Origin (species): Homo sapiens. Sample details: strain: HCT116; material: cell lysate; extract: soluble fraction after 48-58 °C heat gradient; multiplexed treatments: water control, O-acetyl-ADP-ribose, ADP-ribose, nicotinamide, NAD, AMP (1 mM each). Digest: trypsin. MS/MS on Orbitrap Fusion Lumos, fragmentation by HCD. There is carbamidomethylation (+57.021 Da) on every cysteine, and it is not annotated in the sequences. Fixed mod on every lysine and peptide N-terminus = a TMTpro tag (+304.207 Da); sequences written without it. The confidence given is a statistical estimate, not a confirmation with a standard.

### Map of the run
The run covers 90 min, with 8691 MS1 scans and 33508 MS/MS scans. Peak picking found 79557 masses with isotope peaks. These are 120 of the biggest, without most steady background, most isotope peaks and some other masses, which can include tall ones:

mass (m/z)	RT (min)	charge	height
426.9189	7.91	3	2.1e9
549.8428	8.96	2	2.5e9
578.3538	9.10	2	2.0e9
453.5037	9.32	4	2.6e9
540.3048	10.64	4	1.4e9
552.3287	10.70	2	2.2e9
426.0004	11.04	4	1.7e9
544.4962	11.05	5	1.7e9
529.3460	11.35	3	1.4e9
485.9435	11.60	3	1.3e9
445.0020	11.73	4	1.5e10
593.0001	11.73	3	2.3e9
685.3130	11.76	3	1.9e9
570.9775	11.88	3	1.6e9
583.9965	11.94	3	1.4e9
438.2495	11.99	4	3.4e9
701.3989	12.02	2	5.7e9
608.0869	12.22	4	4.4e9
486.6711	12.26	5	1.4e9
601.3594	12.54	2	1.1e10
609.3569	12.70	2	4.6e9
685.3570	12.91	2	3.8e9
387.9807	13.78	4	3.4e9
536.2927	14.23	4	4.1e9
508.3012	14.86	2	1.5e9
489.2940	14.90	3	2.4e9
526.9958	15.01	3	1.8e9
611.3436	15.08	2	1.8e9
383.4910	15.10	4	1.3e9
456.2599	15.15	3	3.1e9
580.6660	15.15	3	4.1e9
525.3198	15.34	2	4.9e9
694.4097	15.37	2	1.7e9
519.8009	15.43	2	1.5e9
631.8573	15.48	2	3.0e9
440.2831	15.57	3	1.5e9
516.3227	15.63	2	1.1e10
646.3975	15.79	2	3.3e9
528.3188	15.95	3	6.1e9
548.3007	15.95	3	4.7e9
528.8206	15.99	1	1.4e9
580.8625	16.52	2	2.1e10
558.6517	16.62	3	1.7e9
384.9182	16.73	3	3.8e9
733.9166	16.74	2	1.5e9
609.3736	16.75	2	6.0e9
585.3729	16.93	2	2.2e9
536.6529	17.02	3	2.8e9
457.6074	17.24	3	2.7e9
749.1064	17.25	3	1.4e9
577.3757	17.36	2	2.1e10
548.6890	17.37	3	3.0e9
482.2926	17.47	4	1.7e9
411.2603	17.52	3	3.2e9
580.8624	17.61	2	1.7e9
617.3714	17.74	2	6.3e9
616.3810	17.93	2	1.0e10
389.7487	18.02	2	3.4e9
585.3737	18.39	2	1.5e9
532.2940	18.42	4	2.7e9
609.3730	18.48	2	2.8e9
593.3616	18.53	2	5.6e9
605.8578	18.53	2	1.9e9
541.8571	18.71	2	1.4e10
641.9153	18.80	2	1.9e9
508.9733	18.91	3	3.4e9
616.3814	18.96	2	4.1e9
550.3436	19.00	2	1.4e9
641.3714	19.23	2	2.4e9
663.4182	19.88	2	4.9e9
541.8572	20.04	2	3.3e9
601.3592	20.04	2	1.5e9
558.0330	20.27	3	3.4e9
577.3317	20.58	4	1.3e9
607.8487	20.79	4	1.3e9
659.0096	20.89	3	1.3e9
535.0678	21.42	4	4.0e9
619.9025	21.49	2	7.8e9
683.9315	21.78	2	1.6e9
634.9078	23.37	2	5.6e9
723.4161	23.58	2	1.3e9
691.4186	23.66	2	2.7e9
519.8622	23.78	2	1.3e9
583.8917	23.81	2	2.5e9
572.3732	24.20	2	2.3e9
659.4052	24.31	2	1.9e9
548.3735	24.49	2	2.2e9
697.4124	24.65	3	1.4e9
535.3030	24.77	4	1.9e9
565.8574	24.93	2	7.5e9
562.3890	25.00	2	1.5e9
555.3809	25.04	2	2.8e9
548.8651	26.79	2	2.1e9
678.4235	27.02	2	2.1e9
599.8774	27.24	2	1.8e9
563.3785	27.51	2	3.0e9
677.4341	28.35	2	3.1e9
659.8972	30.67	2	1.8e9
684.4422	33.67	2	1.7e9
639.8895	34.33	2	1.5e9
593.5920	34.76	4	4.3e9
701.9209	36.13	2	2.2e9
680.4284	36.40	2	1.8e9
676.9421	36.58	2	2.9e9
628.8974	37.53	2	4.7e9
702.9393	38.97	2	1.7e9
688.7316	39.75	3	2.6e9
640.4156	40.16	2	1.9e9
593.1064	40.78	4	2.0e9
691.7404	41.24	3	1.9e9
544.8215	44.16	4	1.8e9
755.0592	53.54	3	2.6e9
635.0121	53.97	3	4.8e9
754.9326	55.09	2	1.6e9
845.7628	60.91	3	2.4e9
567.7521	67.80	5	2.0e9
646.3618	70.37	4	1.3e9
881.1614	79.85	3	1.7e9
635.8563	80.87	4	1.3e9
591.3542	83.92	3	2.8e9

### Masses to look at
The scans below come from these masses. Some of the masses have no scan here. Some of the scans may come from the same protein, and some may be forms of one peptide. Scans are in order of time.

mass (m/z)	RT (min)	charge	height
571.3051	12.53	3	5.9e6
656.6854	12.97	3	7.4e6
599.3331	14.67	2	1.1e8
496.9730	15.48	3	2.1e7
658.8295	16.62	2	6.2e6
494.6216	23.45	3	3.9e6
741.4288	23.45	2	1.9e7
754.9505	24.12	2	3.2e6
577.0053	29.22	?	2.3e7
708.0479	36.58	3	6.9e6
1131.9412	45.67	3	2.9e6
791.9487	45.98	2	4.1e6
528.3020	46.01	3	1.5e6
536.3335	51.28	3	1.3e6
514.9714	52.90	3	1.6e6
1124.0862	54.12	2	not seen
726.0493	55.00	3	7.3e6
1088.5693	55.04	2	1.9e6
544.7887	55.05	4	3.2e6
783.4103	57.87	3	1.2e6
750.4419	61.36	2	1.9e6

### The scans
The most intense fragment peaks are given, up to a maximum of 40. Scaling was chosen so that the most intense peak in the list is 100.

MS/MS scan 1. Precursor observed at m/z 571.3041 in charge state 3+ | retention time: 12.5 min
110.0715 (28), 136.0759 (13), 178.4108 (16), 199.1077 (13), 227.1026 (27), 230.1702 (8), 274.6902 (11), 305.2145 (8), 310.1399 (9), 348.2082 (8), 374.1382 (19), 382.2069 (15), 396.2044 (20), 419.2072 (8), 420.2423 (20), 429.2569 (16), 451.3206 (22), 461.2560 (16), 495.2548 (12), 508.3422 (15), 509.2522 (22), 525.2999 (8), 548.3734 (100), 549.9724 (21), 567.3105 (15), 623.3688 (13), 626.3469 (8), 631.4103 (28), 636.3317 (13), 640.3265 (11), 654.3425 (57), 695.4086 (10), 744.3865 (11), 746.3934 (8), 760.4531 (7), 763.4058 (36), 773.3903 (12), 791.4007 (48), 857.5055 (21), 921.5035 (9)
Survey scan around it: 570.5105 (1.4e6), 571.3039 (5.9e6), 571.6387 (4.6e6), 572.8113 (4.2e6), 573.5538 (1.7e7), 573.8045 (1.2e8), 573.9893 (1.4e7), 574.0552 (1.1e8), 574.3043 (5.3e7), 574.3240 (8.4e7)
Interpretation: DFSHPQ(deam)M(ox)PK
Chance of being right: 0.98
Identified fragments:
110.0715 28 Imm-H
136.0759 13 ?
178.4108 16 ?
199.1077 13 internal PQ(deam)-CO
227.1026 27 internal PQ(deam)
230.1702 8 ?
274.6902 11 y2++
305.2145 8 cleaved tag
310.1399 9 ?
348.2082 8 y3++
374.1382 19 internal PQ(deam)M(ox)
382.2069 15 ?
396.2044 20 b4++
419.2072 8 ?
420.2423 20 b1
429.2569 16 y5-CH4SO++
451.3206 22 y1
461.2560 16 y5++
495.2548 12 ?
508.3422 15 ?
509.2522 22 b6++
525.2999 8 ?
548.3734 100 y2
549.9724 21 p-CH4SO+++
567.3105 15 b2
623.3688 13 ?
626.3469 8 a3
631.4103 28 y3-CH4SO
636.3317 13 b3-H2O
640.3265 11 ?
654.3425 57 b3
695.4086 10 y3
744.3865 11 ?
746.3934 8 ?
760.4531 7 y4-CH4SO
763.4058 36 a4
773.3903 12 b4-H2O
791.4007 48 b4
857.5055 21 y5-CH4SO
921.5035 9 y5

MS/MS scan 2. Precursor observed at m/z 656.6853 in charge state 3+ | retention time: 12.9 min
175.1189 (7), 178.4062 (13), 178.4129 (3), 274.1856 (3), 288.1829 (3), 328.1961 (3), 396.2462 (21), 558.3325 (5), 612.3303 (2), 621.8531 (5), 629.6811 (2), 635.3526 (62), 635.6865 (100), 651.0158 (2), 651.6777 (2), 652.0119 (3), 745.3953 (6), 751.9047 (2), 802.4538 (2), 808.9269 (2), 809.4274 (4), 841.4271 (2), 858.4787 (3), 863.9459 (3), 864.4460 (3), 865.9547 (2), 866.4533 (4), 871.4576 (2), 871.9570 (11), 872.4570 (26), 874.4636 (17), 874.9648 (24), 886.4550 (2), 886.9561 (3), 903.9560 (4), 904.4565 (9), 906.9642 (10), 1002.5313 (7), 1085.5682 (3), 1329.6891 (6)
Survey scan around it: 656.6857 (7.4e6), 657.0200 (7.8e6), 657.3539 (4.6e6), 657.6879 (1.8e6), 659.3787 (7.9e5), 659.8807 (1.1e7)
Interpretation: NRPFM(ox)GSISQQNIR
Chance of being right: 0.90
Identified fragments:
175.1189 7 y1
178.4062 13 ?
178.4129 3 ?
274.1856 3 ?
288.1829 3 b2++
328.1961 3 b3-NH3++
396.2462 21 ?
558.3325 5 b2-NH3
612.3303 2 b8++
621.8531 5 ?
629.6811 2 ?
635.3526 62 p-CH4SO+++
635.6865 100 p-CH4SO+++ isotope
651.0158 2 p-NH3+++
651.6777 2 ?
652.0119 3 ?
745.3953 6 y6
751.9047 2 ?
802.4538 2 b4-NH3
808.9269 2 ?
809.4274 4 ?
841.4271 2 ?
858.4787 3 y7
863.9459 3 ?
864.4460 3 ?
865.9547 2 ?
866.4533 4 ?
871.4576 2 ?
871.9570 11 ?
872.4570 26 ?
874.4636 17 ?
874.9648 24 ?
886.4550 2 ?
886.9561 3 ?
903.9560 4 ?
904.4565 9 ?
906.9642 10 ?
1002.5313 7 y9
1085.5682 3 y10-CH4SO
1329.6891 6 y12-CH4SO

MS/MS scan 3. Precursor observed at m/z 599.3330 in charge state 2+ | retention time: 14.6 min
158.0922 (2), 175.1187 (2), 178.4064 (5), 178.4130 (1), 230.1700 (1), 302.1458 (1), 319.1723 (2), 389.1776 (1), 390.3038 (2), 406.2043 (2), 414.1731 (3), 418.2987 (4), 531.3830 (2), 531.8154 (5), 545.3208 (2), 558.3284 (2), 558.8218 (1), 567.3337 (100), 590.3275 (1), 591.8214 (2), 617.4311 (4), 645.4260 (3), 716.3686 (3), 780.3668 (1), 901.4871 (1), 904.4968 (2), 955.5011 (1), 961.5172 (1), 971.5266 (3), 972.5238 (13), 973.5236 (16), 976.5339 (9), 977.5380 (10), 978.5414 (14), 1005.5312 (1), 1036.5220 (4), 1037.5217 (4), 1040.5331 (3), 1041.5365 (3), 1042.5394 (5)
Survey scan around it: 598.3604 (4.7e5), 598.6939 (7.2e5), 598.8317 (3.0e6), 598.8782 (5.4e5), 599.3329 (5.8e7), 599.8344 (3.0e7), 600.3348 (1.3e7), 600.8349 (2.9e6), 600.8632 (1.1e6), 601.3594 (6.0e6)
Interpretation: ILNM(ox)SSGR
Chance of being right: 0.90
Identified fragments:
158.0922 2 y1-NH3
175.1187 2 y1
178.4064 5 ?
178.4130 1 ?
230.1700 1 ?
302.1458 1 y3-NH3
319.1723 2 y3
389.1776 1 y4-NH3
390.3038 2 a1
406.2043 2 y4
414.1731 3 ?
418.2987 4 b1
531.3830 2 b2
531.8154 5 ?
545.3208 2 ?
558.3284 2 ?
558.8218 1 ?
567.3337 100 p-CH4SO++
590.3275 1 p-H2O++
591.8214 2 ?
617.4311 4 a3
645.4260 3 b3
716.3686 3 y7-CH4SO
780.3668 1 y7
901.4871 1 ?
904.4968 2 ?
955.5011 1 ?
961.5172 1 ?
971.5266 3 ?
972.5238 13 ?
973.5236 16 ?
976.5339 9 ?
977.5380 10 ?
978.5414 14 ?
1005.5312 1 b7-H2O
1036.5220 4 ?
1037.5217 4 ?
1040.5331 3 ?
1041.5365 3 ?
1042.5394 5 ?

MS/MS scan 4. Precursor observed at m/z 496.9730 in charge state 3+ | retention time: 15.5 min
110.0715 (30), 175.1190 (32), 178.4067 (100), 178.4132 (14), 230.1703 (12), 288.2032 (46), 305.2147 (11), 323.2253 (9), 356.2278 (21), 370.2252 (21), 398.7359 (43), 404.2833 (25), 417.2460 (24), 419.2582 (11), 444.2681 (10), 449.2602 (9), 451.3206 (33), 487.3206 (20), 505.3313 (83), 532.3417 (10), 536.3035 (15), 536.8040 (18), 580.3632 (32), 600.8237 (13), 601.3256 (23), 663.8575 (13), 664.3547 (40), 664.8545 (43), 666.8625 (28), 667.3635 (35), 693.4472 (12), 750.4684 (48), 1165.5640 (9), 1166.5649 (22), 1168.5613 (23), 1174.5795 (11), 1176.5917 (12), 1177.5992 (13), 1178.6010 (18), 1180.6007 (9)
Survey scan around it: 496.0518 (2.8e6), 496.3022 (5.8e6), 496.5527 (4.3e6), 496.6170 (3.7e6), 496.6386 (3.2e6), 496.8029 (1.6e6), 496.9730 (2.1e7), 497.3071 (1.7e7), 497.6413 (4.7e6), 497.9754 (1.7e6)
Interpretation: VTPHGLEK
Chance of being right: 0.99
Identified fragments:
110.0715 30 Imm-H
175.1190 32 ?
178.4067 100 ?
178.4132 14 ?
230.1703 12 ?
288.2032 46 ?
305.2147 11 cleaved tag
323.2253 9 ?
356.2278 21 ?
370.2252 21 b4++
398.7359 43 b5++
404.2833 25 b1
417.2460 24 ?
419.2582 11 ?
444.2681 10 y5++
449.2602 9 ?
451.3206 33 y1
487.3206 20 b2-H2O
505.3313 83 b2
532.3417 10 ?
536.3035 15 ?
536.8040 18 ?
580.3632 32 y2
600.8237 13 ?
601.3256 23 ?
663.8575 13 ?
664.3547 40 ?
664.8545 43 ?
666.8625 28 ?
667.3635 35 ?
693.4472 12 y3
750.4684 48 y4
1165.5640 9 ?
1166.5649 22 ?
1168.5613 23 ?
1174.5795 11 ?
1176.5917 12 ?
1177.5992 13 ?
1178.6010 18 ?
1180.6007 9 ?

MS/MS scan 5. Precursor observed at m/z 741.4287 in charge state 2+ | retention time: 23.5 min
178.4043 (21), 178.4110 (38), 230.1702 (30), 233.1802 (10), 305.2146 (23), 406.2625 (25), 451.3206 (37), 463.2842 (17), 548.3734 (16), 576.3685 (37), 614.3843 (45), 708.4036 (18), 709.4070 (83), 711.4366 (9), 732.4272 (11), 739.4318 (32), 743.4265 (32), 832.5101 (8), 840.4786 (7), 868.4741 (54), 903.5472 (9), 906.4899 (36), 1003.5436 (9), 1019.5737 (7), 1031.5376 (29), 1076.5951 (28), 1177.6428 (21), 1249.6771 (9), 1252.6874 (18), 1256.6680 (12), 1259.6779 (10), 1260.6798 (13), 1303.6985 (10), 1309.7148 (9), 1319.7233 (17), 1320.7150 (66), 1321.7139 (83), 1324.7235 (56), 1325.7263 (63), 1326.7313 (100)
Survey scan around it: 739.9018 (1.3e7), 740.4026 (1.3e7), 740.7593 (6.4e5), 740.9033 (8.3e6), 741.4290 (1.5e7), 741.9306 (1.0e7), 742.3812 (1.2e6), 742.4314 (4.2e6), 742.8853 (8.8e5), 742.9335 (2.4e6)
Interpretation: TGLYEYK
Chance of being right: 0.99
Identified fragments:
178.4043 21 ?
178.4110 38 ?
230.1702 30 ?
233.1802 10 ?
305.2146 23 cleaved tag
406.2625 25 b1
451.3206 37 y1
463.2842 17 b2
548.3734 16 a3
576.3685 37 b3
614.3843 45 y2
708.4036 18 ?
709.4070 83 ?
711.4366 9 a4
732.4272 11 p-H2O++
739.4318 32 b4
743.4265 32 y3
832.5101 8 ?
840.4786 7 a5
868.4741 54 b5
903.5472 9 ?
906.4899 36 y4
1003.5436 9 a6
1019.5737 7 y5
1031.5376 29 b6
1076.5951 28 y6
1177.6428 21 ?
1249.6771 9 ?
1252.6874 18 ?
1256.6680 12 ?
1259.6779 10 ?
1260.6798 13 ?
1303.6985 10 ?
1309.7148 9 ?
1319.7233 17 ?
1320.7150 66 ?
1321.7139 83 ?
1324.7235 56 ?
1325.7263 63 ?
1326.7313 100 ?

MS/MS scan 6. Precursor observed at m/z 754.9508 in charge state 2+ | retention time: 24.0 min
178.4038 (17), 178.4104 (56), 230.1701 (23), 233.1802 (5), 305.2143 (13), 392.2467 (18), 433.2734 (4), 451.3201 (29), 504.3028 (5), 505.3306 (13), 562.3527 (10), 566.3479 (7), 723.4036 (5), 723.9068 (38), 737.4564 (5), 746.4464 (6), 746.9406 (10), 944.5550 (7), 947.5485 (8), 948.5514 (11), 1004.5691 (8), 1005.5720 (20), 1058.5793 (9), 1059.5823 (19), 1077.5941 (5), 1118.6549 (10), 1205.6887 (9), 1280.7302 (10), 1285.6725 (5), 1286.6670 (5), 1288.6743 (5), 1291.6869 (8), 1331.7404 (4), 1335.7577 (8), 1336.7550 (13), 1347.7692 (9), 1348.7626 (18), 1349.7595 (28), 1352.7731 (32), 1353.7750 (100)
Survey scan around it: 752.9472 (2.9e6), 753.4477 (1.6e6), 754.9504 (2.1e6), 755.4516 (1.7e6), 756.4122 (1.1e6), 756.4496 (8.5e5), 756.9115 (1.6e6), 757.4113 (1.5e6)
Interpretation: SLGPNGLDK
Chance of being right: 0.99
Identified fragments:
178.4038 17 ?
178.4104 56 ?
230.1701 23 ?
233.1802 5 ?
305.2143 13 cleaved tag
392.2467 18 b1
433.2734 4 ?
451.3201 29 y1
504.3028 5 ?
505.3306 13 b2
562.3527 10 b3
566.3479 7 y2
723.4036 5 ?
723.9068 38 ?
737.4564 5 ?
746.4464 6 ?
746.9406 10 ?
944.5550 7 ?
947.5485 8 y6
948.5514 11 ?
1004.5691 8 y7
1005.5720 20 ?
1058.5793 9 b8
1059.5823 19 ?
1077.5941 5 ?
1118.6549 10 ?
1205.6887 9 ?
1280.7302 10 ?
1285.6725 5 ?
1286.6670 5 ?
1288.6743 5 ?
1291.6869 8 ?
1331.7404 4 ?
1335.7577 8 ?
1336.7550 13 ?
1347.7692 9 ?
1348.7626 18 ?
1349.7595 28 ?
1352.7731 32 ?
1353.7750 100 ?

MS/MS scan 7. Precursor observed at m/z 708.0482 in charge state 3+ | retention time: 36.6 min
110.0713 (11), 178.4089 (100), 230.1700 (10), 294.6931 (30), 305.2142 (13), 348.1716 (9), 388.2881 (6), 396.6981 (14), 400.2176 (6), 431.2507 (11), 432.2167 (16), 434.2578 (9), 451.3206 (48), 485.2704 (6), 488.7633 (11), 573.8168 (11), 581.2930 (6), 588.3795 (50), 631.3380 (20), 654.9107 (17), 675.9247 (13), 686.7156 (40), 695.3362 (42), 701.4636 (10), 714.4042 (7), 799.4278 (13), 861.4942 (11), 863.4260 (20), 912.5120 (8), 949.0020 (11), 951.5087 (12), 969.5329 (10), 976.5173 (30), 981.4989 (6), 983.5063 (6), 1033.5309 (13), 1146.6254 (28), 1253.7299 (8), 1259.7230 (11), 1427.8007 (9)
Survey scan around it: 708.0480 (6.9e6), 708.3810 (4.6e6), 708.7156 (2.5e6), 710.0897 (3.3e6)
Interpretation: EM(ox)NPALGIDCLHK
Chance of being right: 0.99
Identified fragments:
110.0713 11 Imm-H
178.4089 100 ?
230.1700 10 ?
294.6931 30 y2++
305.2142 13 cleaved tag
348.1716 9 ?
388.2881 6 ?
396.6981 14 ?
400.2176 6 ?
431.2507 11 y4++
432.2167 16 ?
434.2578 9 b1
451.3206 48 y1
485.2704 6 ?
488.7633 11 y5++
573.8168 11 y7++
581.2930 6 b2
588.3795 50 y2
631.3380 20 b3-CH4SO
654.9107 17 ?
675.9247 13 ?
686.7156 40 p-CH4SO+++
695.3362 42 b3
701.4636 10 y3
714.4042 7 y10++
799.4278 13 b5-CH4SO
861.4942 11 y4
863.4260 20 b5
912.5120 8 b6-CH4SO
949.0020 11 ?
951.5087 12 ?
969.5329 10 b7-CH4SO
976.5173 30 b6
981.4989 6 ?
983.5063 6 ?
1033.5309 13 b7
1146.6254 28 b8
1253.7299 8 ?
1259.7230 11 ?
1427.8007 9 y10

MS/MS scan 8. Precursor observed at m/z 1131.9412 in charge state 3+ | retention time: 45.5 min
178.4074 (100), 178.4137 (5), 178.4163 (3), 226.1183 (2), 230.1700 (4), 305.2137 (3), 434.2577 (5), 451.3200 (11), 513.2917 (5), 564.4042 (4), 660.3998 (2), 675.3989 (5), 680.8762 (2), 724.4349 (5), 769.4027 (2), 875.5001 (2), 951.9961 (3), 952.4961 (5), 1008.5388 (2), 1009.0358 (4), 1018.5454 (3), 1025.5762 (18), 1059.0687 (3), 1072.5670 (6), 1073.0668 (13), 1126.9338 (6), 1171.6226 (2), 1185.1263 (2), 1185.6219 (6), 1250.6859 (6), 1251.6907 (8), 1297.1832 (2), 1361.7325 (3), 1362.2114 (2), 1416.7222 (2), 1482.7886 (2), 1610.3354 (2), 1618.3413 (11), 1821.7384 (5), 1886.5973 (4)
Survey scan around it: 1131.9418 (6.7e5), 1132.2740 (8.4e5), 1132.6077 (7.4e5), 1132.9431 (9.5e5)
Interpretation: ELQQAQTTRPESTQIQPQPGFCIK
Chance of being right: 0.90
Identified fragments:
178.4074 100 ?
178.4137 5 ?
178.4163 3 ?
226.1183 2 ?
230.1700 4 ?
305.2137 3 cleaved tag
434.2577 5 b1
451.3200 11 y1
513.2917 5 y6++
564.4042 4 y2
660.3998 2 ?
675.3989 5 b3
680.8762 2 b9++
724.4349 5 y3
769.4027 2 ?
875.5001 2 ?
951.9961 3 b14++
952.4961 5 b14++ isotope
1008.5388 2 b15++
1009.0358 4 b15++ isotope
1018.5454 3 ?
1025.5762 18 y6
1059.0687 3 ?
1072.5670 6 b16++
1073.0668 13 b16++ isotope
1126.9338 6 ?
1171.6226 2 ?
1185.1263 2 b18++
1185.6219 6 ?
1250.6859 6 y8
1251.6907 8 y8 isotope
1297.1832 2 ?
1361.7325 3 y9-NH3
1362.2114 2 ?
1416.7222 2 ?
1482.7886 2 ?
1610.3354 2 ?
1618.3413 11 ?
1821.7384 5 ?
1886.5973 4 ?

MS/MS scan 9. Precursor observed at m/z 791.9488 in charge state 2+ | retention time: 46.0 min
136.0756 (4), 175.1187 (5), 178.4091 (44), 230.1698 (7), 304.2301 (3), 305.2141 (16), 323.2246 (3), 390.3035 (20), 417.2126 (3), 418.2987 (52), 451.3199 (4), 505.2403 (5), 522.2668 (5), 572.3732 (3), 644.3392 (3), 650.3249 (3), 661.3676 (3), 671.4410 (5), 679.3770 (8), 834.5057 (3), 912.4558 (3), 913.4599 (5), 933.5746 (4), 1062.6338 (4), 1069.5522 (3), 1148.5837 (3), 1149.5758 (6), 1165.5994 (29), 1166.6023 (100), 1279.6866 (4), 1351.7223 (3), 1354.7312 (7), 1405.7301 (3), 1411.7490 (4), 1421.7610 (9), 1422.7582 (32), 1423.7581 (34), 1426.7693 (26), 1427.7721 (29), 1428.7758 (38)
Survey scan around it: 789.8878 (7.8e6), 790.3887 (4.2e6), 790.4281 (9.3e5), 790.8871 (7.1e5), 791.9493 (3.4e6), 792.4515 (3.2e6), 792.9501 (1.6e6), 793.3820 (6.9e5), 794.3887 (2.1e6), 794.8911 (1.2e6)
Interpretation: LPGVYVQPSYR
Chance of being right: 0.99
Identified fragments:
136.0756 4 Imm-Y
175.1187 5 y1
178.4091 44 ?
230.1698 7 ?
304.2301 3 ?
305.2141 16 cleaved tag
323.2246 3 ?
390.3035 20 a1
417.2126 3 internal PGVY
418.2987 52 b1
451.3199 4 ?
505.2403 5 y4-NH3
522.2668 5 y4
572.3732 3 b3
644.3392 3 internal PGVYVQ
650.3249 3 y5
661.3676 3 ?
671.4410 5 b4
679.3770 8 ?
834.5057 3 b5
912.4558 3 y7
913.4599 5 ?
933.5746 4 b6
1062.6338 4 ?
1069.5522 3 ?
1148.5837 3 y10-NH3
1149.5758 6 ?
1165.5994 29 y10
1166.6023 100 ?
1279.6866 4 ?
1351.7223 3 ?
1354.7312 7 ?
1405.7301 3 ?
1411.7490 4 ?
1421.7610 9 ?
1422.7582 32 ?
1423.7581 34 ?
1426.7693 26 ?
1427.7721 29 ?
1428.7758 38 ?

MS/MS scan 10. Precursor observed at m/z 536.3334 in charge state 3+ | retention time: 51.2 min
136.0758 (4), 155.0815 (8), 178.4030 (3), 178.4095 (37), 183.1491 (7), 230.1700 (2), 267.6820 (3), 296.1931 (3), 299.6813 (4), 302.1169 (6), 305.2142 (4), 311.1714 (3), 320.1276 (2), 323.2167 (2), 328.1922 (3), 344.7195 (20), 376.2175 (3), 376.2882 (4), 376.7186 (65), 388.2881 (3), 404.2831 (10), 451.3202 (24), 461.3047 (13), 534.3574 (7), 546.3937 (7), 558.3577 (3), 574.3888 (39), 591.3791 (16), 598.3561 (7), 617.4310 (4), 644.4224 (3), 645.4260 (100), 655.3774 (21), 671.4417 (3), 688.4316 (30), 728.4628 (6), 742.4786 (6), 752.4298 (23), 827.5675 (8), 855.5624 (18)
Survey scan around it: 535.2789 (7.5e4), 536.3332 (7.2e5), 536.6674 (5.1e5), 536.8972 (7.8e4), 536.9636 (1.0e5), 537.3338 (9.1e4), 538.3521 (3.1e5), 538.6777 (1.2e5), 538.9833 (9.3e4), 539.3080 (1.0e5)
Interpretation: VGLAPLPGM(ox)K
Chance of being right: 0.99
Identified fragments:
136.0758 4 ?
155.0815 8 internal PG
178.4030 3 ?
178.4095 37 ?
183.1491 7 ?
230.1700 2 ?
267.6820 3 y2-CH4SO++
296.1931 3 y3-CH4SO++
299.6813 4 y2++
302.1169 6 internal PGM(ox)
305.2142 4 cleaved tag
311.1714 3 ?
320.1276 2 ?
323.2167 2 ?
328.1922 3 y3++
344.7195 20 y4-CH4SO++
376.2175 3 ?
376.2882 4 a1
376.7186 65 y4++
388.2881 3 ?
404.2831 10 b1
451.3202 24 y1
461.3047 13 b2
534.3574 7 y2-CH4SO
546.3937 7 a3
558.3577 3 ?
574.3888 39 b3
591.3791 16 y3-CH4SO
598.3561 7 y2
617.4310 4 a4
644.4224 3 ?
645.4260 100 b4
655.3774 21 y3
671.4417 3 ?
688.4316 30 y4-CH4SO
728.4628 6 ?
742.4786 6 b5
752.4298 23 y4
827.5675 8 a6
855.5624 18 b6

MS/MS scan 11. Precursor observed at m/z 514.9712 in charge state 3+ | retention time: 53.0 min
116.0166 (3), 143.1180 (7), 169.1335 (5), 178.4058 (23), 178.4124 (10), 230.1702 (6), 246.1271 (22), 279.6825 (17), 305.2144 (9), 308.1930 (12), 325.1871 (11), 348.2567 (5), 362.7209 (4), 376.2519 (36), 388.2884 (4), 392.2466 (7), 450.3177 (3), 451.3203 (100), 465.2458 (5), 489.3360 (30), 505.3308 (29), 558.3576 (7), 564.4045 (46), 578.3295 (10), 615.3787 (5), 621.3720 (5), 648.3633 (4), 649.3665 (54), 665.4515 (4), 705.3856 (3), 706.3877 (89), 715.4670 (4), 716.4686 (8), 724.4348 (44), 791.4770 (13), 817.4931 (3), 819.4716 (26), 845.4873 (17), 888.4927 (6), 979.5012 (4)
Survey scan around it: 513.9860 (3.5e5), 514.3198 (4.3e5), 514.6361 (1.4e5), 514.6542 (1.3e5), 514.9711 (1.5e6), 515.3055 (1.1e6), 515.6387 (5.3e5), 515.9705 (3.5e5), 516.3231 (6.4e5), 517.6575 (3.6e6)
Interpretation: CLALGCIK
Chance of being right: 0.65
Other contenders: CLAGLCIK (confidence 0.30)
These differ by one swap of neighbours.
Identified fragments under the best match:
116.0166 3 ?
143.1180 7 ?
169.1335 5 ?
178.4058 23 ?
178.4124 10 ?
230.1702 6 ?
246.1271 22 ?
279.6825 17 ?
305.2144 9 cleaved tag
308.1930 12 ?
325.1871 11 ?
348.2567 5 ?
362.7209 4 y3++
376.2519 36 ?
388.2884 4 ?
392.2466 7 ?
450.3177 3 ?
451.3203 100 y1
465.2458 5 b1
489.3360 30 ?
505.3308 29 ?
558.3576 7 ?
564.4045 46 y2
578.3295 10 b2
615.3787 5 ?
621.3720 5 a3
648.3633 4 ?
649.3665 54 b3
665.4515 4 ?
705.3856 3 ?
706.3877 89 ?
715.4670 4 ?
716.4686 8 ?
724.4348 44 y3
791.4770 13 a5
817.4931 3 ?
819.4716 26 b5
845.4873 17 ?
888.4927 6 ?
979.5012 4 b6

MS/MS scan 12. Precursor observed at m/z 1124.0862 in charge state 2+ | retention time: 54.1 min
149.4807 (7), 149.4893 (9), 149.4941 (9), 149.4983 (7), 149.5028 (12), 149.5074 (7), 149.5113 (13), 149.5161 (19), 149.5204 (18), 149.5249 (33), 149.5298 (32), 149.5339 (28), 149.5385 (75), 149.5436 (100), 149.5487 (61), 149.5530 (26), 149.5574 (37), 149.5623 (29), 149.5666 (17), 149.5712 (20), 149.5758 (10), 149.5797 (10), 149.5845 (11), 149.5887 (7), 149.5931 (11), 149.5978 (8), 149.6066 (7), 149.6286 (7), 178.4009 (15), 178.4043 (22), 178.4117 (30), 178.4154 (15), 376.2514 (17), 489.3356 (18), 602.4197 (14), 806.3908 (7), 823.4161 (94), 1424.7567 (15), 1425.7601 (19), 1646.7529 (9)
Interpretation: ALLSSGFSLEDPQTHANR
Chance of being right: 0.60
Other contenders: anything else (confidence 0.40)
Identified fragments:
149.4807 7 ?
149.4893 9 ?
149.4941 9 ?
149.4983 7 ?
149.5028 12 ?
149.5074 7 ?
149.5113 13 ?
149.5161 19 ?
149.5204 18 ?
149.5249 33 ?
149.5298 32 ?
149.5339 28 ?
149.5385 75 ?
149.5436 100 ?
149.5487 61 ?
149.5530 26 ?
149.5574 37 ?
149.5623 29 ?
149.5666 17 ?
149.5712 20 ?
149.5758 10 ?
149.5797 10 ?
149.5845 11 ?
149.5887 7 ?
149.5931 11 ?
149.5978 8 ?
149.6066 7 ?
149.6286 7 ?
178.4009 15 ?
178.4043 22 ?
178.4117 30 ?
178.4154 15 ?
376.2514 17 b1
489.3356 18 b2
602.4197 14 b3
806.3908 7 y7-NH3
823.4161 94 y7
1424.7567 15 b11
1425.7601 19 b11 isotope
1646.7529 9 ?

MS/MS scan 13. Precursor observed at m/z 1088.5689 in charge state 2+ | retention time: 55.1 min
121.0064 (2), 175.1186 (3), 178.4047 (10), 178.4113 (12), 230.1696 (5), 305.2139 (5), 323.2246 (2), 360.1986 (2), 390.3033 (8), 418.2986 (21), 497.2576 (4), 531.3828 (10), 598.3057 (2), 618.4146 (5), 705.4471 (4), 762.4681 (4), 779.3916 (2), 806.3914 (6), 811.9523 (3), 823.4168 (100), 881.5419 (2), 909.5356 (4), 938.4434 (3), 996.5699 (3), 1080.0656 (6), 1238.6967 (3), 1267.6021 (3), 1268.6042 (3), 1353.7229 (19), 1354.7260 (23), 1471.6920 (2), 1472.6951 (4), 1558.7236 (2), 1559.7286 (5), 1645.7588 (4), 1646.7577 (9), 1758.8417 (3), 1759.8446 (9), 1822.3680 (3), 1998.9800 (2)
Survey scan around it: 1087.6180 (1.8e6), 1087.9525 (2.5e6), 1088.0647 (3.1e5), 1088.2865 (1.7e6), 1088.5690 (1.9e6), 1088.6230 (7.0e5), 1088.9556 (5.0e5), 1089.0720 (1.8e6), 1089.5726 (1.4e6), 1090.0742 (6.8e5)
Interpretation: LLSSGFSLEDPQTHANR
Chance of being right: 0.99
Identified fragments:
121.0064 2 ?
175.1186 3 y1
178.4047 10 ?
178.4113 12 ?
230.1696 5 ?
305.2139 5 cleaved tag
323.2246 2 ?
360.1986 2 y3
390.3033 8 a1
418.2986 21 b1
497.2576 4 y4
531.3828 10 b2
598.3057 2 y5
618.4146 5 b3
705.4471 4 b4
762.4681 4 b5
779.3916 2 ?
806.3914 6 y7-NH3
811.9523 3 ?
823.4168 100 y7
881.5419 2 a6
909.5356 4 b6
938.4434 3 y8
996.5699 3 b7
1080.0656 6 p-NH3++
1238.6967 3 b9
1267.6021 3 y11
1268.6042 3 y11 isotope
1353.7229 19 b10
1354.7260 23 b10 isotope
1471.6920 2 y13
1472.6951 4 ?
1558.7236 2 y14
1559.7286 5 ?
1645.7588 4 y15
1646.7577 9 ?
1758.8417 3 y16
1759.8446 9 ?
1822.3680 3 ?
1998.9800 2 ?

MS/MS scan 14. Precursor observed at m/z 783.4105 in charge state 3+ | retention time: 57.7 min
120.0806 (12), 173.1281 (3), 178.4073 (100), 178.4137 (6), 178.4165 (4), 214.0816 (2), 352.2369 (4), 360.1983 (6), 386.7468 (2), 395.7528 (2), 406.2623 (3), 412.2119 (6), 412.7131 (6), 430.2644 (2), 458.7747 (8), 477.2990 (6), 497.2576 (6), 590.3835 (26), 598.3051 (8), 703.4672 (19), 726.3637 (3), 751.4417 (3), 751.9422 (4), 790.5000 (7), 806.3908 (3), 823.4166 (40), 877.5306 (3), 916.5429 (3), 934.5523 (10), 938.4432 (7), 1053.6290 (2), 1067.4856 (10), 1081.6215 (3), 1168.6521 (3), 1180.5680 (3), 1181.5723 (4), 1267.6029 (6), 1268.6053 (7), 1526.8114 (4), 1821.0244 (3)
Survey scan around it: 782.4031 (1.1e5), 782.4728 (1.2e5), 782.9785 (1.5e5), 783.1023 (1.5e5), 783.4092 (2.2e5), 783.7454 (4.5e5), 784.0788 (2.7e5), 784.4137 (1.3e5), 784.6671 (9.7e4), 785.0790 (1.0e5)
Against scan 13, the neutral mass is about 172.09 Da heavier. Recurring here: scan 13's y3, y4, y5, y7, y8 and y11. Shifted by that mass: scan 13's b1 to 590.38 (b3 here), b2 to 703.47 (b4 here), b3 to 790.50 (b5 here), b4 to 877.53 (b6 here), b5 to 934.55 (b7 here).
Interpretation: TALLSSGFSLEDPQTHANR
Chance of being right: 0.99
Identified fragments:
120.0806 12 Imm-F
173.1281 3 ?
178.4073 100 ?
178.4137 6 ?
178.4165 4 ?
214.0816 2 ?
352.2369 4 ?
360.1983 6 y3
386.7468 2 ?
395.7528 2 ?
406.2623 3 b1
412.2119 6 y7++
412.7131 6 y7++ isotope
430.2644 2 ?
458.7747 8 ?
477.2990 6 b2
497.2576 6 y4
590.3835 26 b3
598.3051 8 y5
703.4672 19 b4
726.3637 3 y6
751.4417 3 ?
751.9422 4 ?
790.5000 7 b5
806.3908 3 y7-NH3
823.4166 40 y7
877.5306 3 b6
916.5429 3 b7-H2O
934.5523 10 b7
938.4432 7 y8
1053.6290 2 a8
1067.4856 10 y9
1081.6215 3 b8
1168.6521 3 b9
1180.5680 3 y10
1181.5723 4 y10 isotope
1267.6029 6 y11
1268.6053 7 y11 isotope
1526.8114 4 ?
1821.0244 3 ?

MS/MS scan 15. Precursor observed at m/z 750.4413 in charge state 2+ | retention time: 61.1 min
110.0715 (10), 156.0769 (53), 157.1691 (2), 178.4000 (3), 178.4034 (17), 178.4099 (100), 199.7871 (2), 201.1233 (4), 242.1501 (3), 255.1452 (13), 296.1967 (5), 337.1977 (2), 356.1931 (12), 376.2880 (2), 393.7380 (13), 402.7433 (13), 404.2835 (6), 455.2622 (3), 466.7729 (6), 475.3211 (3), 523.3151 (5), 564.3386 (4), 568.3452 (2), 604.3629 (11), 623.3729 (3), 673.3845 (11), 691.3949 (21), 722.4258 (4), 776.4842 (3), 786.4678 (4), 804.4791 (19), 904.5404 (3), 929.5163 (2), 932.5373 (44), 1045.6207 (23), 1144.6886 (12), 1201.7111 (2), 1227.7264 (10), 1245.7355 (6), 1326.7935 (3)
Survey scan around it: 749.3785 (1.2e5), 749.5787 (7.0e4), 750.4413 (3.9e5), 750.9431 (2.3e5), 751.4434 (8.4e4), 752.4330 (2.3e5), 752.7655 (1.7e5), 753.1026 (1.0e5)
Interpretation: VAESLQLVTVH
Chance of being right: 0.99
Identified fragments:
110.0715 10 Imm-H
156.0769 53 y1
157.1691 2 ?
178.4000 3 ?
178.4034 17 ?
178.4099 100 ?
199.7871 2 ?
201.1233 4 internal SL
242.1501 3 internal LQ
255.1452 13 y2
296.1967 5 ?
337.1977 2 ?
356.1931 12 y3
376.2880 2 a1
393.7380 13 ?
402.7433 13 ?
404.2835 6 b1
455.2622 3 y4
466.7729 6 ?
475.3211 3 b2
523.3151 5 ?
564.3386 4 ?
568.3452 2 y5
604.3629 11 b3
623.3729 3 ?
673.3845 11 b4-H2O
691.3949 21 b4
722.4258 4 ?
776.4842 3 a5
786.4678 4 b5-H2O
804.4791 19 b5
904.5404 3 a6
929.5163 2 ?
932.5373 44 b6
1045.6207 23 b7
1144.6886 12 b8
1201.7111 2 ?
1227.7264 10 b9-H2O
1245.7355 6 b9
1326.7935 3 b10-H2O

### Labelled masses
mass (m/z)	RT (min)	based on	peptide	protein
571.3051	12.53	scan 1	DFSHPQ(deam)M(ox)PK	CCT5
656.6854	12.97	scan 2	NRPFM(ox)GSISQQNIR	PIH1D1
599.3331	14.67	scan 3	ILNM(ox)SSGR	HIBADH
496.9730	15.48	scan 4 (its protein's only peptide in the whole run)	VTPHGLEK	PARD6B (or a close relative) (rests on one peptide)
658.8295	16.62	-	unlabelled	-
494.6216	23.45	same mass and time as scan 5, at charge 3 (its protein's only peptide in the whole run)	TGLYEYK	PCTP (rests on one peptide)
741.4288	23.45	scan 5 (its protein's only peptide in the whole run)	TGLYEYK	PCTP (rests on one peptide)
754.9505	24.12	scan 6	SLGPNGLDK	CCT5
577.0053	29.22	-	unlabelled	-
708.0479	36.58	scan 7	EM(ox)NPALGIDCLHK	CCT5
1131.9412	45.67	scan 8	ELQQAQTTRPESTQIQPQPGFCIK	PIH1D1
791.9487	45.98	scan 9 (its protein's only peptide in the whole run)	LPGVYVQPSYR	AKTIP (rests on one peptide)
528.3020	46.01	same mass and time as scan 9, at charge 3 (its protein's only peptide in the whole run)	LPGVYVQPSYR	AKTIP (rests on one peptide)
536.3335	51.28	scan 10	VGLAPLPGM(ox)K	PTPRG
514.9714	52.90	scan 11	CLALGCIK (uncertain)	RIPOR1, if the peptide is right
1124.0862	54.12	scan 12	ALLSSGFSLEDPQTHANR (uncertain)	HSP90AA1, if the peptide is right
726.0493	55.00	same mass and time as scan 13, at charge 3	LLSSGFSLEDPQTHANR	HSP90AA1
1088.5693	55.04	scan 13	LLSSGFSLEDPQTHANR	HSP90AA1
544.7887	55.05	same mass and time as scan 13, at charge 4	LLSSGFSLEDPQTHANR	HSP90AA1
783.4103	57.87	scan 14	TALLSSGFSLEDPQTHANR	HSP90AA1
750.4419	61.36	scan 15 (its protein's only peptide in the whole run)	VAESLQLVTVH	DPAGT1 (rests on one peptide)

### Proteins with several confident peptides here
- Scans 1, 6 and 7: 3 peptides of T-complex protein 1 subunit epsilon (CCT5, P48643). These scans cover residues 51-59, 233-241 and 484-496 of its 541 residues.
- Scans 2 and 8: 2 peptides of PIH1 domain-containing protein 1 (PIH1D1, Q9NWS0). These scans cover residues 34-57 and 167-180 of its 290 residues.
- Scans 13 and 14: 2 peptides of Heat shock protein HSP 90-alpha (HSP90AA1, P07900). These scans cover residues 669-687 of its 732 residues. Scan 12 may belong here too.